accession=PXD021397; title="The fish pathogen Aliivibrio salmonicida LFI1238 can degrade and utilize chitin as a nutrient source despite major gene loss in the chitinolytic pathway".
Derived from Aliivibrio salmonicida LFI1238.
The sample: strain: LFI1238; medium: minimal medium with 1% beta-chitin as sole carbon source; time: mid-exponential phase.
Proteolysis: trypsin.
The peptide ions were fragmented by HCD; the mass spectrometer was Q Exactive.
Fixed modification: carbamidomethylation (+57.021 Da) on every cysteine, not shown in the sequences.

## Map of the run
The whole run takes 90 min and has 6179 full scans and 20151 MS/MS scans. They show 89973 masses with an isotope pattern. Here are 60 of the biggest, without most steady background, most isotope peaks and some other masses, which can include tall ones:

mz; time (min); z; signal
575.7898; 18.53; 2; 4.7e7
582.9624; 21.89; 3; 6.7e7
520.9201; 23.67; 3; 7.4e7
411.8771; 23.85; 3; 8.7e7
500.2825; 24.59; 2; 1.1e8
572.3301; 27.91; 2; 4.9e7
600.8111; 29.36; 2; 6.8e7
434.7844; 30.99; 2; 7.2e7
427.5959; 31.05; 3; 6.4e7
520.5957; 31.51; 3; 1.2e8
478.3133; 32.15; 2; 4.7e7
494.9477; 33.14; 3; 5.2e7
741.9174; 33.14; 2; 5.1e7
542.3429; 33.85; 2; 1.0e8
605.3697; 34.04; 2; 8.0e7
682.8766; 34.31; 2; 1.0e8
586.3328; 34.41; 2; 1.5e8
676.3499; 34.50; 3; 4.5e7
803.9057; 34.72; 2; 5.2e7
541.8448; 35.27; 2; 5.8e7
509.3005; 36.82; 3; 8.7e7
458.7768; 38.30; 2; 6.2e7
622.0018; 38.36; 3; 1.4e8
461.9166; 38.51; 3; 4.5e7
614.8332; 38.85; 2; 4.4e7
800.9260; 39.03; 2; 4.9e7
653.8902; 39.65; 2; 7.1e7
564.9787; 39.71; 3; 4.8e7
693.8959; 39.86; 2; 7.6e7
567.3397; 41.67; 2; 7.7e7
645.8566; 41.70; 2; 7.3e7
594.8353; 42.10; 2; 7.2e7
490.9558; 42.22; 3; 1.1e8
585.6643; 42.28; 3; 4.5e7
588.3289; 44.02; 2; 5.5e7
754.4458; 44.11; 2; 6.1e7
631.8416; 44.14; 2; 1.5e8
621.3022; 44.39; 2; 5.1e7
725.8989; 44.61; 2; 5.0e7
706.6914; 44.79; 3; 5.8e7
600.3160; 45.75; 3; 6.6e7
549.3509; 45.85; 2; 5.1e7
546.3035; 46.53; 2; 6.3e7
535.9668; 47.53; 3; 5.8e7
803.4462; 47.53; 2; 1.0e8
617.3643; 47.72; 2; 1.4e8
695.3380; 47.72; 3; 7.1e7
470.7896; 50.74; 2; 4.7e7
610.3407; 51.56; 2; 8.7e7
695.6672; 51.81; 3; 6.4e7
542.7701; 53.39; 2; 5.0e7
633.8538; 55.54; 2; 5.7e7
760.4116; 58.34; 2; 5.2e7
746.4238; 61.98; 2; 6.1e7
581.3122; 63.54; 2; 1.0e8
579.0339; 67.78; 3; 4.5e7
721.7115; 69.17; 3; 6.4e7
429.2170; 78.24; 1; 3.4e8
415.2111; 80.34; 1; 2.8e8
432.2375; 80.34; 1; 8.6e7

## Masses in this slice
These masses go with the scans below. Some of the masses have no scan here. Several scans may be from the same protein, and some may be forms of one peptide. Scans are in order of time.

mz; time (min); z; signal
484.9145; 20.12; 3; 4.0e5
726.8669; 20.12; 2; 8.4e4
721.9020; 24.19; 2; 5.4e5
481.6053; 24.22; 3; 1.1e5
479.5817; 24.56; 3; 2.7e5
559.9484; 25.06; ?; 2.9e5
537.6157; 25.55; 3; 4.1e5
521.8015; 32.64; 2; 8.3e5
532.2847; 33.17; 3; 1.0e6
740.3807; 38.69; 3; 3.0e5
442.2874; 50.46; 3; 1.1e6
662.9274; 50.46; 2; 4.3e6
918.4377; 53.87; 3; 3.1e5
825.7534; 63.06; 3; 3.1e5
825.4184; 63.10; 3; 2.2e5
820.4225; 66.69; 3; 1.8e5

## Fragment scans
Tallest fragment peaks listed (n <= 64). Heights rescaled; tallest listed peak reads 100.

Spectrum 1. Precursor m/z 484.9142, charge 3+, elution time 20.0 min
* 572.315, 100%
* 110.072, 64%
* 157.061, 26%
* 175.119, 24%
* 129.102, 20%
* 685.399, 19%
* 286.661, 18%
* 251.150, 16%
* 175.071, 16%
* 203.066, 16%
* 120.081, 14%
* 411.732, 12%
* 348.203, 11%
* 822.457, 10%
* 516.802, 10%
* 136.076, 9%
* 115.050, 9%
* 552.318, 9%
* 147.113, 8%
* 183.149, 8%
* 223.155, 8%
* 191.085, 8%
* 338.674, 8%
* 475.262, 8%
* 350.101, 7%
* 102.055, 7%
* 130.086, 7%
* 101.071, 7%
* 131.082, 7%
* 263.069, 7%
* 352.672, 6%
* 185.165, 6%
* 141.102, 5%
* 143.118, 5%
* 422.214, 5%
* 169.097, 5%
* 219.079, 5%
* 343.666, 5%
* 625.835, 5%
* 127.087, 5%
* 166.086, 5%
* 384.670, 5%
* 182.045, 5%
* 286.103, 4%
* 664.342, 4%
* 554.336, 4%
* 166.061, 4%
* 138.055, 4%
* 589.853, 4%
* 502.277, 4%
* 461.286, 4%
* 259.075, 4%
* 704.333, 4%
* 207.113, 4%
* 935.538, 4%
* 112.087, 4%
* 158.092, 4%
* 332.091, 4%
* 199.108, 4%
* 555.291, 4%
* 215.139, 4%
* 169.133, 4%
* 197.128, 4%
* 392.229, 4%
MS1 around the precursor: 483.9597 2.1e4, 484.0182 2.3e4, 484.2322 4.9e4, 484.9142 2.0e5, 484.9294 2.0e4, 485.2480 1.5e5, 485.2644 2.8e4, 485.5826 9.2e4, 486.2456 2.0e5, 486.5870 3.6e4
Fragment annotation: 101.07 (imm Q) | 110.07 (imm H) | 112.09 (imm R-NH3) | 141.10 (internal AP-CO) | 158.09 (y1-NH3) | 169.10 (internal AP) | 175.07 (a2) | 175.12 (y1) | 191.09 (internal M[Oxidation]A-CO) | 199.11 (internal PT) | 203.07 (b2) | 219.08 (internal M[Oxidation]A) | 223.16 (internal LH-CO) | 251.15 (internal LH) | 263.07 (internal DM[Oxidation]) | 286.10 (b3-CH4SO) | 286.66 (y5++) | 332.09 (b3-H2O) | 348.20 (internal PLH) | 350.10 (b3) | 384.67 (b7++) | 411.73 (y7++) | 461.29 (internal PLHL) | 475.26 (y4) | 516.80 (y9++) | 552.32 (y10++) | 555.29 (y5-NH3) | 572.32 (y5) | 625.84 (y11++) | 685.40 (y6) | 704.33 (b7-CH4SO) | 822.46 (y7) | 935.54 (y8)
First choice: SDM[Oxidation]APLHLPTQAR, confident, 99%
Source protein: Bifunctional protein HldE (hldE, B6ELZ7)

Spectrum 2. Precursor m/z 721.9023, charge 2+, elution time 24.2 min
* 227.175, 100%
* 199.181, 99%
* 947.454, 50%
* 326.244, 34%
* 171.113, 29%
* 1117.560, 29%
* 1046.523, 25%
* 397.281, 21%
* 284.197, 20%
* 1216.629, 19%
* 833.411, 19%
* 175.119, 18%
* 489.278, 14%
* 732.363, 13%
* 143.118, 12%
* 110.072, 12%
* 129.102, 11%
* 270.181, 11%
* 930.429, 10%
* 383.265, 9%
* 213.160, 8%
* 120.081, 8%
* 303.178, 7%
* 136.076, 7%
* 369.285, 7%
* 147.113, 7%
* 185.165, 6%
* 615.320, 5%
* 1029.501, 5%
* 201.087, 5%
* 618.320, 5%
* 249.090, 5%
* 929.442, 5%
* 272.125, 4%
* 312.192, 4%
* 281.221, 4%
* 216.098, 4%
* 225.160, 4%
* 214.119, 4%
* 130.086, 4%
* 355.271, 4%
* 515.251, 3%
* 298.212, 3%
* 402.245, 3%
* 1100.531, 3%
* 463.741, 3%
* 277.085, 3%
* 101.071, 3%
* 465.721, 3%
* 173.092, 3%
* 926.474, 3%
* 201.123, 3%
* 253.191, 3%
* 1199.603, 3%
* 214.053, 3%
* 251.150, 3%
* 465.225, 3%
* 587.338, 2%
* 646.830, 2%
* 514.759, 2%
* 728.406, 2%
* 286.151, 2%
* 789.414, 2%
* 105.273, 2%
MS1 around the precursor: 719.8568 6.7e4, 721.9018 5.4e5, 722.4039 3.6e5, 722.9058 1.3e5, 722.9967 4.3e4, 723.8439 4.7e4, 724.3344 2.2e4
Fragment annotation: 101.07 (imm Q) | 143.12 (internal VA-CO) | 171.11 (internal VA) | 175.12 (y1) | 185.17 (internal IV-CO) | 199.18 (a2) | 213.16 (internal IV) | 214.12 (internal VN) | 216.10 (internal NT) | 227.18 (b2) | 270.18 (internal VAV) | 284.20 (internal IVA) | 286.15 (y2-NH3) | 303.18 (y2) | 326.24 (b3) | 369.29 (a4) | 383.27 (internal IVAV) | 397.28 (b4) | 402.25 (y3) | 465.23 (y8-H2O++) | 465.72 (y8-NH3++) | 489.28 (y4) | 514.76 (y9-H2O++) | 515.25 (y9-NH3++) | 618.32 (y5) | 732.36 (y6) | 833.41 (y7) | 929.44 (y8-H2O) | 930.43 (y8-NH3) | 947.45 (y8) | 1029.50 (y9-NH3) | 1046.52 (y9) | 1100.53 (y10-NH3) | 1117.56 (y10) | 1199.60 (y11-NH3) | 1216.63 (y11)
First choice: LIVAVNTNESVQR, confident, 99%
Source protein: Bifunctional protein HldE (hldE, B6ELZ7)

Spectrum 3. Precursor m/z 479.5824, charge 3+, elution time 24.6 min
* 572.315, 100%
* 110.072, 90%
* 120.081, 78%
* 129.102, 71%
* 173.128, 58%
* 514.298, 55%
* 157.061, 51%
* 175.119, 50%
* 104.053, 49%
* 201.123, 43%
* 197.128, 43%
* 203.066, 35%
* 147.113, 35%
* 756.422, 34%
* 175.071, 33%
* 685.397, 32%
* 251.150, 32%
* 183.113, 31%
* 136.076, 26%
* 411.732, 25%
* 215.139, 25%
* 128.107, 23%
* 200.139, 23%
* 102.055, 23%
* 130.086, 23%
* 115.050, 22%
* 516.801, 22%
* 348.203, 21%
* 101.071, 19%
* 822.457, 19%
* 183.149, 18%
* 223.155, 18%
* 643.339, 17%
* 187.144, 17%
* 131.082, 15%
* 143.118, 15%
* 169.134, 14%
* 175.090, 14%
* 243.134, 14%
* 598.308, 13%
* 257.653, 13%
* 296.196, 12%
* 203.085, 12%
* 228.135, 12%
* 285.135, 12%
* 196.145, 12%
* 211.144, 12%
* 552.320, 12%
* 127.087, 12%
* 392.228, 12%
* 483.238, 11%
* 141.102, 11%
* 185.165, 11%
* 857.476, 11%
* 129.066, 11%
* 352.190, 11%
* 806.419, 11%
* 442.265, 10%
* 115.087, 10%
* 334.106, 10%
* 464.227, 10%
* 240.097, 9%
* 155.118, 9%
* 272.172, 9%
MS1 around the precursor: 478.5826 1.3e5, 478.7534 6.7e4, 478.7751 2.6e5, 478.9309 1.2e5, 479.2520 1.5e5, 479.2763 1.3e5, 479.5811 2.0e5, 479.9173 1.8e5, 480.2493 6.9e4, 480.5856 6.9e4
Against scan 1, this peptide measures about 16.00 Da lighter. The peaks in common include that scan's b2, y1, y5, y6, y7, y7++, y9++ and y10++. Shifted by that mass: that scan's b3 to 334.11.
Fragment annotation: 101.07 (imm Q) | 104.05 (imm M) | 110.07 (imm H) | 175.07 (a2) | 175.12 (y1) | 203.07 (b2) | 334.11 (b3) | 348.20 (internal PLH) | 411.73 (y7++) | 516.80 (y9++) | 552.32 (y10++) | 572.32 (y5) | 685.40 (y6) | 822.46 (y7)
First choice: SDMAPLHLPTQAR, confident, 99%
Source protein: Bifunctional protein HldE (hldE, B6ELZ7)
Further peaks fit a co-eluting peptide: VTLEPLER (2+), giving 201.12 (b2) | 514.30 (y4) | 643.34 (y5) | 756.42 (y6) | 857.48 (y7)

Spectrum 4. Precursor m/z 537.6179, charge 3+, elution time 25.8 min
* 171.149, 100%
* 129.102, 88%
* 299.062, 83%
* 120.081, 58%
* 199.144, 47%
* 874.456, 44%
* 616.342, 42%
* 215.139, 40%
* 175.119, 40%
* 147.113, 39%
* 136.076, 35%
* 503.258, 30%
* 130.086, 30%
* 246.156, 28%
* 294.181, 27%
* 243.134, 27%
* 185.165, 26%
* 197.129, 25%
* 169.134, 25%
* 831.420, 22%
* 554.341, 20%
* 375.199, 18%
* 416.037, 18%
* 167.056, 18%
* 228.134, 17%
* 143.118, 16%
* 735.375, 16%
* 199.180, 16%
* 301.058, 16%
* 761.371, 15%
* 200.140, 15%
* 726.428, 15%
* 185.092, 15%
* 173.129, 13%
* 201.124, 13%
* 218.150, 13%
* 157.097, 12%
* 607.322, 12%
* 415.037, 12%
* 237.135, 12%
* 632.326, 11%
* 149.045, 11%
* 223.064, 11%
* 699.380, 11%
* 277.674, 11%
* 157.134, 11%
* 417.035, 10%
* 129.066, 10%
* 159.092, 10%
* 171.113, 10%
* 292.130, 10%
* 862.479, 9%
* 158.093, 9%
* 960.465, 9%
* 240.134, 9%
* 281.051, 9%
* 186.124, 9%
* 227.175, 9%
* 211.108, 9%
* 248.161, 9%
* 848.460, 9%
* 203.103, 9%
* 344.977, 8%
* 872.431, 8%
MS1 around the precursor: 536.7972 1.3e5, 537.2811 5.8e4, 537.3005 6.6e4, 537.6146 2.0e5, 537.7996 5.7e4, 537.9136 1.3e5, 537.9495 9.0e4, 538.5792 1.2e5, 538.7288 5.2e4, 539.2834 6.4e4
Fragment annotation: 129.07 (b2) | 158.09 (y1-NH3) | 175.12 (y1) | 246.16 (y2) | 375.20 (y3) | 503.26 (y4) | 607.32 (b6) | 616.34 (y5) | 699.38 (y6-CH4SO) | 735.38 (b7) | 848.46 (b8)
First choice: GALEHVQLM[Oxidation]IQEAR, confident, 99%
Source protein: Bifunctional protein HldE (hldE, B6ELZ7)

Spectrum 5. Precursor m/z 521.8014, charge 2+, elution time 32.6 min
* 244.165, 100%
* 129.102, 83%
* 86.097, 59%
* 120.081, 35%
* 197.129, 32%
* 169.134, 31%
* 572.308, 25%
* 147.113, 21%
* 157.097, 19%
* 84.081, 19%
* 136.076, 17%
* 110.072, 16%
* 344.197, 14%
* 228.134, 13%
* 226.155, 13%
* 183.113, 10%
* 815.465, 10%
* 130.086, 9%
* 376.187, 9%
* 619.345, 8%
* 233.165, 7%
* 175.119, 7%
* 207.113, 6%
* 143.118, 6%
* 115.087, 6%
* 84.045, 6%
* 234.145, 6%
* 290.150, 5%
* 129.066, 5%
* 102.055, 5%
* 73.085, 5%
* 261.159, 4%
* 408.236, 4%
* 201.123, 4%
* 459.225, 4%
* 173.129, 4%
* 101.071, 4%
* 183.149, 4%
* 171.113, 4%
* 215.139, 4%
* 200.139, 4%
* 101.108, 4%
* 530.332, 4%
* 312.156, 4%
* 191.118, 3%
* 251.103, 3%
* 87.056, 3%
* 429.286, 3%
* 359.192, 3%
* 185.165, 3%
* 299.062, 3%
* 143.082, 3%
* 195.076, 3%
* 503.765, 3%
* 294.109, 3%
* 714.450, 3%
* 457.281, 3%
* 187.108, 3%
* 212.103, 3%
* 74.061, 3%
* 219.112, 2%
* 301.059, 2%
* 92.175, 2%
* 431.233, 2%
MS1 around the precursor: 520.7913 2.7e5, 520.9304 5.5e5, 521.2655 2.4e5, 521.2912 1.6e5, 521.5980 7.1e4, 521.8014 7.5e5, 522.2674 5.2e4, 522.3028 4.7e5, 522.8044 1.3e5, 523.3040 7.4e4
Fragment annotation: 84.08 (imm K-NH3) | 86.10 (imm L/I) | 101.07 (a2) | 101.11 (imm K) | 120.08 (imm F) | 129.07 (b2) | 129.10 (y1-H2O) | 130.09 (y1-NH3) | 147.11 (y1) | 200.14 (a3) | 226.16 (y2-H2O) | 228.13 (b3) | 244.17 (y2) | 344.20 (internal PVF) | 359.19 (y3) | 376.19 (internal FID) | 408.24 (y7++) | 457.28 (internal PVFI) | 572.31 (internal PVFID) | 619.35 (y5) | 815.47 (y7)
First choice: AGVPVFIDPK, confident, 99%
Source protein: Bifunctional protein HldE (hldE, B6ELZ7)

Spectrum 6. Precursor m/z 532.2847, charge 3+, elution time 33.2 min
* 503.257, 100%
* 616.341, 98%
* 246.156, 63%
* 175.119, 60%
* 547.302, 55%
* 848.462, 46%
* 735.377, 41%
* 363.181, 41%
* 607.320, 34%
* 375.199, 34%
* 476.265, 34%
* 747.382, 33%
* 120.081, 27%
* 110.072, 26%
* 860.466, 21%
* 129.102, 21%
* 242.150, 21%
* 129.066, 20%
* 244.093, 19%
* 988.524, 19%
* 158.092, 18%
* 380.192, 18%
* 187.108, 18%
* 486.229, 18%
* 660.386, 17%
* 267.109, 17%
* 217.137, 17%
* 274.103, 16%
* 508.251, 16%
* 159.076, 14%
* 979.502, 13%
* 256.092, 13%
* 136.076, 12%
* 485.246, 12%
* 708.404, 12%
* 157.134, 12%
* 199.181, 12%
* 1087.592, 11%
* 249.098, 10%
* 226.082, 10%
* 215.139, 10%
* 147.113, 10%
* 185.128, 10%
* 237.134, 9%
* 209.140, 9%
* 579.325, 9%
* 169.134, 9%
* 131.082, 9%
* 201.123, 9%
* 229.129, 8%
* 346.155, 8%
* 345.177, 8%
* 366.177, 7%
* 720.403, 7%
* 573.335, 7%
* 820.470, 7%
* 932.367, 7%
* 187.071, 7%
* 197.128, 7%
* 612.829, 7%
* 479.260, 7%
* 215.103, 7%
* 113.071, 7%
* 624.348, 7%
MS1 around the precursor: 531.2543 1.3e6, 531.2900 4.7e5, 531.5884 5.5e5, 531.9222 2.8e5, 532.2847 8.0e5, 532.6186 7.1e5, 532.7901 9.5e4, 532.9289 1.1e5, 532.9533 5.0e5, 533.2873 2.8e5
Against scan 4, this peptide measures about 16.00 Da lighter. Shared peaks include that scan's b6, b7, b8, y1, y2, y3, y4 and y5.
Fragment annotation: 110.07 (imm H) | 129.07 (b2) | 157.13 (internal AL-CO) | 158.09 (y1-NH3) | 175.12 (y1) | 185.13 (internal AL) | 209.14 (internal HV-CO) | 229.13 (y2-NH3) | 237.13 (internal HV) | 242.15 (b3) | 246.16 (y2) | 249.10 (internal EH-H2O) | 267.11 (internal EH) | 366.18 (internal EHV) | 375.20 (y3) | 380.19 (internal LEH) | 479.26 (internal LEHV) | 485.25 (y4-H2O) | 486.23 (y4-NH3) | 503.26 (y4) | 508.25 (b5) | 579.33 (a6) | 607.32 (b6) | 612.83 (y10++) | 616.34 (y5) | 735.38 (b7) | 747.38 (y6) | 820.47 (a8) | 848.46 (b8) | 860.47 (y7) | 979.50 (b9) | 988.52 (y8) | 1087.59 (y9)
First choice: GALEHVQLMIQEAR, confident, 99%
Source protein: Bifunctional protein HldE (hldE, B6ELZ7)
Further peaks fit a co-eluting peptide: ASDVDAENELALGMR (3+), giving 159.08 (b2) | 274.10 (b3) | 363.18 (y3) | 476.27 (y4) | 547.30 (y5) | 660.39 (y6)

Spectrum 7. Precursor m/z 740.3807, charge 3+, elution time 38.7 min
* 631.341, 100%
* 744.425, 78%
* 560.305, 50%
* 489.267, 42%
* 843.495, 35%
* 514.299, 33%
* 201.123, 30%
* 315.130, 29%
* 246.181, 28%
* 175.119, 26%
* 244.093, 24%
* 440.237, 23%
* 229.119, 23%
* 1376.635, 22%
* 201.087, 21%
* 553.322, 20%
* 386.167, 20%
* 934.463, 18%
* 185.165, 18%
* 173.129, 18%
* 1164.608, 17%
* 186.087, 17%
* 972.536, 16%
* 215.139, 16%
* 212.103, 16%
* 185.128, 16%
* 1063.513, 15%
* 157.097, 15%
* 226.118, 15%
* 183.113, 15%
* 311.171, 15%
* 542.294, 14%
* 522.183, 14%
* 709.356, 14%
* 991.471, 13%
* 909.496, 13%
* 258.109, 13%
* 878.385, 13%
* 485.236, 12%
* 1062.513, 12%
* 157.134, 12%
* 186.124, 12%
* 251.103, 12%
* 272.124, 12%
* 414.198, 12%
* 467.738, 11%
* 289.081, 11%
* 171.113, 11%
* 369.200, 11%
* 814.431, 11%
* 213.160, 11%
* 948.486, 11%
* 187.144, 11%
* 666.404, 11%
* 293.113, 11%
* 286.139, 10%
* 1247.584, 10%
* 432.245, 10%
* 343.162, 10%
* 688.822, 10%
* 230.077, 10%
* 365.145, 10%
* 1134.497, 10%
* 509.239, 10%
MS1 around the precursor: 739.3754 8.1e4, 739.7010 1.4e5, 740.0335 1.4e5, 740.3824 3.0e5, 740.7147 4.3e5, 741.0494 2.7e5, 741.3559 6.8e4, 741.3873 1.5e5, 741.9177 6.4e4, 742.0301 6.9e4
Fragment annotation: 186.09 (internal AGG) | 230.08 (b3) | 244.09 (internal GGE) | 246.18 (y2) | 258.11 (internal GAE) | 286.14 (internal GEV) | 315.13 (internal GGAE) | 343.16 (internal GGEV) | 432.25 (y4) | 489.27 (y5) | 522.18 (b5) | 542.29 (y6-H2O) | 560.31 (y6) | 631.34 (y7) | 688.82 (b14++) | 744.43 (y8) | 843.50 (y9) | 878.39 (b8) | 972.54 (y10) | 991.47 (b9) | 1062.51 (b10) | 1063.51 (b10 13C) | 1247.58 (b13) | 1376.64 (b14)
First choice: GGDYEIKDIAGGAEVIAAGGEVK, confident, 99%
Source protein: Bifunctional protein HldE (hldE, B6ELZ7)

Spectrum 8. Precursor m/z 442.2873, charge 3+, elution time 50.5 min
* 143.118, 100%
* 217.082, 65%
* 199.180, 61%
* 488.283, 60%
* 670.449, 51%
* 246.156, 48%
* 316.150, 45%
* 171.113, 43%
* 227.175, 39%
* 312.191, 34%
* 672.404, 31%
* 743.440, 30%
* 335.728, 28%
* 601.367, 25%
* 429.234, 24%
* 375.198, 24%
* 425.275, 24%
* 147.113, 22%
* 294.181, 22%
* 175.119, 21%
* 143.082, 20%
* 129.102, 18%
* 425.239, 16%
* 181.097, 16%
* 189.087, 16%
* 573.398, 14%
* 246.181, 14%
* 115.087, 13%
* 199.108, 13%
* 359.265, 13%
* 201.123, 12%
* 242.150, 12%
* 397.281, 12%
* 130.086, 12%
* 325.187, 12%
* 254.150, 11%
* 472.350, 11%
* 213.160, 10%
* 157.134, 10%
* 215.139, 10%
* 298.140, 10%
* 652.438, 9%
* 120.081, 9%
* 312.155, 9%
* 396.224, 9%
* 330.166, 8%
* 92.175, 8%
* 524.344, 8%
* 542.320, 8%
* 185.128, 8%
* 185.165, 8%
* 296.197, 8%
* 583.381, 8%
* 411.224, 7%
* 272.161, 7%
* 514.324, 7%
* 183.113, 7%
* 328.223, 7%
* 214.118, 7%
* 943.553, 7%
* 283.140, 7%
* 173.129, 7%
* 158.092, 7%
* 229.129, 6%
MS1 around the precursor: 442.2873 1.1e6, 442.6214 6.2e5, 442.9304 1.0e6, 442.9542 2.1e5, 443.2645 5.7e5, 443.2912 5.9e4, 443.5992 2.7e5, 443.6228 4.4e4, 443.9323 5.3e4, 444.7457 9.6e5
Fragment annotation: 129.10 (y1-H2O) | 130.09 (y1-NH3) | 147.11 (y1) | 199.18 (a2) | 227.18 (b2) | 246.18 (y2) | 294.18 (internal LPT-H2O) | 296.20 (b3-H2O) | 298.14 (internal SEV-H2O) | 312.16 (internal ISE-H2O) | 312.19 (internal LPT) | 316.15 (internal SEV) | 328.22 (internal TLL) | 330.17 (internal ISE) | 335.73 (y6++) | 359.27 (y3) | 425.24 (b4-H2O) | 425.28 (internal LPTL) | 429.23 (internal ISEV) | 472.35 (y4) | 514.32 (a5) | 524.34 (internal PTLLV) | 542.32 (b5) | 573.40 (y5) | 652.44 (y6-H2O) | 670.45 (y6)
First choice: LISEVLPTLLVK, confident, 99%
Source protein: Bifunctional protein HldE (hldE, B6ELZ7)
Further peaks fit a co-eluting peptide: GIAAASLAAILEAR (3+), giving 171.11 (b2) | 175.12 (y1) | 242.15 (b3) | 246.16 (y2) | 375.20 (y3) | 488.28 (y4) | 601.37 (y5) | 672.40 (y6) | 743.44 (y7) | 943.55 (y9)

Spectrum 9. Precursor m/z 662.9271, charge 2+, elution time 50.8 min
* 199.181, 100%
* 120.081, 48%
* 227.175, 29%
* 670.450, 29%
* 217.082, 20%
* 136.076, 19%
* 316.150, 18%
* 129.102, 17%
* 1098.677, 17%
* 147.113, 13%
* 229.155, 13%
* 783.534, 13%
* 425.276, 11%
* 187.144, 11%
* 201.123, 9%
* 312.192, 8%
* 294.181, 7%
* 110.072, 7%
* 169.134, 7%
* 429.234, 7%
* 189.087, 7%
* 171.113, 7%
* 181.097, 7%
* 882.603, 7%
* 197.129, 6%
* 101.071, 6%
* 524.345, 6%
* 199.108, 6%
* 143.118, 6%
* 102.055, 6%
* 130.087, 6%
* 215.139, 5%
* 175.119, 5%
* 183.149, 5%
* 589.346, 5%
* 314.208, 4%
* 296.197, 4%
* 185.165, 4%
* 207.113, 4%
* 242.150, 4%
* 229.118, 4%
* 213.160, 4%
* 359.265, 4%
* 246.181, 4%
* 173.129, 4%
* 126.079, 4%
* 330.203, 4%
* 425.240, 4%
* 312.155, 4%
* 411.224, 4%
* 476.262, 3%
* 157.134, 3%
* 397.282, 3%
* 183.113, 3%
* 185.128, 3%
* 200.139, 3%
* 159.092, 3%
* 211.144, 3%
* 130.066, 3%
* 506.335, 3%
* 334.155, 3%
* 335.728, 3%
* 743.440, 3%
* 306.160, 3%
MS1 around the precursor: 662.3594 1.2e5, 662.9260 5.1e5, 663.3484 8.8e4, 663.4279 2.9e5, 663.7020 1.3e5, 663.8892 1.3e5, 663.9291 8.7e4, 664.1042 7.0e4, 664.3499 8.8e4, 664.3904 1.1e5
Same neutral mass as scan 8, at another charge and at about the same time. Recurring here: that scan's b2, y1, y2, y3, y6 and y6++.
Fragment annotation: 102.06 (imm E) | 129.10 (y1-H2O) | 130.09 (y1-NH3) | 147.11 (y1) | 171.11 (internal PT-CO) | 173.13 (internal IS-CO) | 181.10 (internal PT-H2O) | 183.11 (internal IS-H2O) | 183.15 (internal LP-CO) | 185.17 (internal VL-CO) | 187.14 (internal TL-CO) | 189.09 (internal SE-CO) | 197.13 (internal TL-H2O) | 199.11 (internal PT) | 199.18 (a2) | 201.12 (internal IS) | 211.14 (internal LP) | 213.16 (internal VL) | 215.14 (internal TL) | 217.08 (internal SE) | 227.18 (b2) | 229.12 (internal EV) | 229.16 (y2-NH3) | 246.18 (y2) | 294.18 (internal LPT-H2O) | 296.20 (b3-H2O) | 312.19 (internal LPT) | 314.21 (b3) | 316.15 (internal SEV) | 335.73 (y6++) | 359.27 (y3) | 425.24 (b4-H2O) | 425.28 (internal LPTL) | 429.23 (internal ISEV) | 524.35 (internal PTLLV) | 670.45 (y6) | 783.53 (y7) | 882.60 (y8) | 1098.68 (y10)
First choice: LISEVLPTLLVK, confident, 99%
Source protein: Bifunctional protein HldE (hldE, B6ELZ7)

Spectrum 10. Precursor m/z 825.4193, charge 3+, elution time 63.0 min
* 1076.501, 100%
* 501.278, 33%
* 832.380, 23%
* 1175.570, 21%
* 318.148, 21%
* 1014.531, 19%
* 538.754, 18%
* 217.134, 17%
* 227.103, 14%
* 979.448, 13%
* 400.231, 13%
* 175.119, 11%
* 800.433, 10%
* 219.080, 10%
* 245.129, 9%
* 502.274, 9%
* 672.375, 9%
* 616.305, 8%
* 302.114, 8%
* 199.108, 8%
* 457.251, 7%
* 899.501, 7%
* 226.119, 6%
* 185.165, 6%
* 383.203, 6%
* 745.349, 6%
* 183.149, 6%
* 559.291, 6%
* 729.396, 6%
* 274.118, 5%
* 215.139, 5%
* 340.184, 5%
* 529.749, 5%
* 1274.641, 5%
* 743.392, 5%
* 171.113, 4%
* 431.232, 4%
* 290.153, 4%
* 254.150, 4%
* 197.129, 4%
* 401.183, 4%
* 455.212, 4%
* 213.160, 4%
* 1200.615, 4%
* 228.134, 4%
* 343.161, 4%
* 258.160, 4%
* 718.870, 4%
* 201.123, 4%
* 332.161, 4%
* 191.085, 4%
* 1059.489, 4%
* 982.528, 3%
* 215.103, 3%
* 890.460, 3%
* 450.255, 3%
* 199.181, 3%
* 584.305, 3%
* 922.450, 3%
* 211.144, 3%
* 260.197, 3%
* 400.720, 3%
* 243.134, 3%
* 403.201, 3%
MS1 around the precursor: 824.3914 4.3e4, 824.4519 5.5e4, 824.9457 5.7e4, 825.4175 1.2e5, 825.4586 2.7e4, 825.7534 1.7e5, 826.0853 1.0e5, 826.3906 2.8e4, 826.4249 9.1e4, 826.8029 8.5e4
Fragment annotation: 171.11 (internal AV) | 175.12 (y1) | 185.17 (internal VL-CO) | 191.09 (a2) | 197.13 (internal VP) | 199.11 (internal TP) | 213.16 (internal VL) | 215.10 (internal VD) | 217.13 (internal PF-CO) | 219.08 (b2) | 226.12 (internal PQ) | 228.13 (internal GLG) | 245.13 (internal PF) | 254.15 (b3-CH4SO) | 274.12 (internal DW-CO) | 290.15 (a3) | 302.11 (internal DW) | 318.15 (b3) | 332.16 (internal PFS) | 343.16 (internal GAVD) | 383.20 (y3-NH3) | 400.23 (y3) | 401.18 (internal VDW) | 431.23 (b4) | 501.28 (y4) | 502.27 (b5) | 529.75 (y9-H2O++) | 538.75 (y9++) | 559.29 (b6) | 616.31 (y5) | 672.38 (b7) | 729.40 (b8) | 745.35 (y6) | 800.43 (b9) | 832.38 (y7) | 899.50 (b10) | 979.45 (y8) | 1014.53 (b11) | 1076.50 (y9) | 1175.57 (y10) | 1200.62 (b12) | 1274.64 (y11)
First choice: M[Oxidation]AVLAGLGAVDWVVPFSEDTPQR, confident, 99%
Source protein: Bifunctional protein HldE (hldE, B6ELZ7)

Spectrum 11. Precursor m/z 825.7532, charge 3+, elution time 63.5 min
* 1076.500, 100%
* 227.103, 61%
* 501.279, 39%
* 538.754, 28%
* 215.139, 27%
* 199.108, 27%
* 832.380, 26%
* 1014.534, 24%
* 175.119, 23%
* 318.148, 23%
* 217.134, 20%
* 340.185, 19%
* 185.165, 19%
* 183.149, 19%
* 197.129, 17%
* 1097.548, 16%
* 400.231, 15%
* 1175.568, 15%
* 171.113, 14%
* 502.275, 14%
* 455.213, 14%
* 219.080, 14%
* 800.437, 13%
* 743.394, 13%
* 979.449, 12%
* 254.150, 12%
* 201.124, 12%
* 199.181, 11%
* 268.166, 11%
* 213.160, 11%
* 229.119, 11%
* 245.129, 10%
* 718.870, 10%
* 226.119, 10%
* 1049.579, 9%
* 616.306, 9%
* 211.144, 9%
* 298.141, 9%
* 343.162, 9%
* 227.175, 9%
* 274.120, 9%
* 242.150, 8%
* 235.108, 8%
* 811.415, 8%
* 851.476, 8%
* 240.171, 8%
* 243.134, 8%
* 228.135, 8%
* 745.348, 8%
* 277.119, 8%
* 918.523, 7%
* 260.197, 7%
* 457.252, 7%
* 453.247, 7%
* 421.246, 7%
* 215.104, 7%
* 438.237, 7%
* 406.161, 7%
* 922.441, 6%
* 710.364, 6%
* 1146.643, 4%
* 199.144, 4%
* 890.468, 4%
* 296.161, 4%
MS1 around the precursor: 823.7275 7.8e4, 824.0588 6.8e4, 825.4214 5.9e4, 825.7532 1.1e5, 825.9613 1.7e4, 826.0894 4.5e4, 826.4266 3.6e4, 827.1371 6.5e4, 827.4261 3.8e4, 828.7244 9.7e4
Fragment annotation: 175.12 (y1) | 219.08 (b2) | 228.14 (internal GLG) | 242.15 (internal LAG) | 254.15 (b3-CH4SO) | 318.15 (b3) | 343.16 (internal GAVD) | 400.23 (y3) | 501.28 (y4) | 502.28 (b5) | 538.75 (y9++) | 616.31 (y5) | 745.35 (y6) | 800.44 (b9) | 832.38 (y7) | 979.45 (y8) | 1014.53 (b11) | 1076.50 (y9) | 1175.57 (y10)
First choice: M[Oxidation]AVLAGLGAVDWVVPFSEDTPQR as its M+1 isotope, confident, 99%
Source protein: Bifunctional protein HldE (hldE, B6ELZ7)

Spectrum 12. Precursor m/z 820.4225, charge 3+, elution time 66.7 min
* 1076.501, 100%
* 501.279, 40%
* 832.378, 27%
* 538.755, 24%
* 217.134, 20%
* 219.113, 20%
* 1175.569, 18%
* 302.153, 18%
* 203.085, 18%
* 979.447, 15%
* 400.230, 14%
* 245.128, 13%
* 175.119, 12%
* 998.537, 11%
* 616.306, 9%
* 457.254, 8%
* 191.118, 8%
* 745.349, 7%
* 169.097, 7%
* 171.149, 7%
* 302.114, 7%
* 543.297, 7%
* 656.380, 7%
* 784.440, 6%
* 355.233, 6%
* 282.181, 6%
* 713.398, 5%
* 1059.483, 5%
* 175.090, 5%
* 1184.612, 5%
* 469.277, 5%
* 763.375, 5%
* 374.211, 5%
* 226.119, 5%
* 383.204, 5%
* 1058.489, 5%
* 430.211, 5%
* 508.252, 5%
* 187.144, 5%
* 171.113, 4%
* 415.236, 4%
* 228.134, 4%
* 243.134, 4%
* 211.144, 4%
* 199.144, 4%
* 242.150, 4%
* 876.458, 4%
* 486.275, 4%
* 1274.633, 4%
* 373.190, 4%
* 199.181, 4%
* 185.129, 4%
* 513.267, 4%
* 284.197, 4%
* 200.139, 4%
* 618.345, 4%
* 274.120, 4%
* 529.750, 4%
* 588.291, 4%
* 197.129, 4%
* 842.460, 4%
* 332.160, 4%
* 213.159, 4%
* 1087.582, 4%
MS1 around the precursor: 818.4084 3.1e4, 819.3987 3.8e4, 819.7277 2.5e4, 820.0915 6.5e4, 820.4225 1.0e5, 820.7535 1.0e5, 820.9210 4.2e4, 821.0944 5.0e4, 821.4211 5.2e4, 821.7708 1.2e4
Fragment annotation: 171.11 (internal AV) | 171.15 (internal VV-CO) | 175.09 (a2) | 175.12 (y1) | 185.13 (internal LA) | 197.13 (internal VP) | 199.14 (internal VV) | 203.09 (b2) | 213.16 (internal VL) | 217.13 (internal PF-CO) | 226.12 (internal PQ) | 228.13 (internal GLG) | 242.15 (internal LAG) | 245.13 (internal PF) | 274.12 (internal DW-CO) | 284.20 (internal AVL) | 302.11 (internal DW) | 302.15 (b3) | 332.16 (internal PFS) | 355.23 (internal AVLA) | 383.20 (y3-NH3) | 400.23 (y3) | 415.24 (b4) | 486.28 (b5) | 501.28 (y4) | 529.75 (y9-H2O++) | 538.76 (y9++) | 543.30 (b6) | 588.29 (y10++) | 616.31 (y5) | 656.38 (b7) | 713.40 (b8) | 745.35 (y6) | 784.44 (b9) | 832.38 (y7) | 979.45 (y8) | 998.54 (b11) | 1058.49 (y9-H2O) | 1059.48 (y9-NH3) | 1076.50 (y9) | 1175.57 (y10) | 1184.61 (b12) | 1274.63 (y11)
First choice: MAVLAGLGAVDWVVPFSEDTPQR as its M+1 isotope, confident, 99%
Source protein: Bifunctional protein HldE (hldE, B6ELZ7)

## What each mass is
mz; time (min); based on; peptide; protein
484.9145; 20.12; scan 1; SDM[Oxidation]APLHLPTQAR; hldE
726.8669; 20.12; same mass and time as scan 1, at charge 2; SDM[Oxidation]APLHLPTQAR; hldE
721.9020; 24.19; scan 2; LIVAVNTNESVQR; hldE
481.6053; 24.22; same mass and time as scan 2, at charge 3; LIVAVNTNESVQR; hldE
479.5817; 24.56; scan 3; SDMAPLHLPTQAR; hldE
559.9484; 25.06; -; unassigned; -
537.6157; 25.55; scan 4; GALEHVQLM[Oxidation]IQEAR; hldE
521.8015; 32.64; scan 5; AGVPVFIDPK; hldE
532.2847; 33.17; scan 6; GALEHVQLMIQEAR; hldE
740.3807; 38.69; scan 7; GGDYEIKDIAGGAEVIAAGGEVK; hldE
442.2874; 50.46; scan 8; LISEVLPTLLVK; hldE
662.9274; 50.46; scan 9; LISEVLPTLLVK; hldE
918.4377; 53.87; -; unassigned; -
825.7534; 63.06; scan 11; M[Oxidation]AVLAGLGAVDWVVPFSEDTPQR as its M+1 isotope; hldE
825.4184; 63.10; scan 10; M[Oxidation]AVLAGLGAVDWVVPFSEDTPQR; hldE
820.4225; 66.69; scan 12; MAVLAGLGAVDWVVPFSEDTPQR as its M+1 isotope; hldE

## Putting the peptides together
- Scans 1, 2, 3, 4, 5, 6, 7, 8, 9, 10, 11 and 12: 7 peptides of Bifunctional protein HldE (hldE, B6ELZ7). These scans cover residues 155-168, 170-179, 242-254, 370-382 and 397-454 of its 476 residues.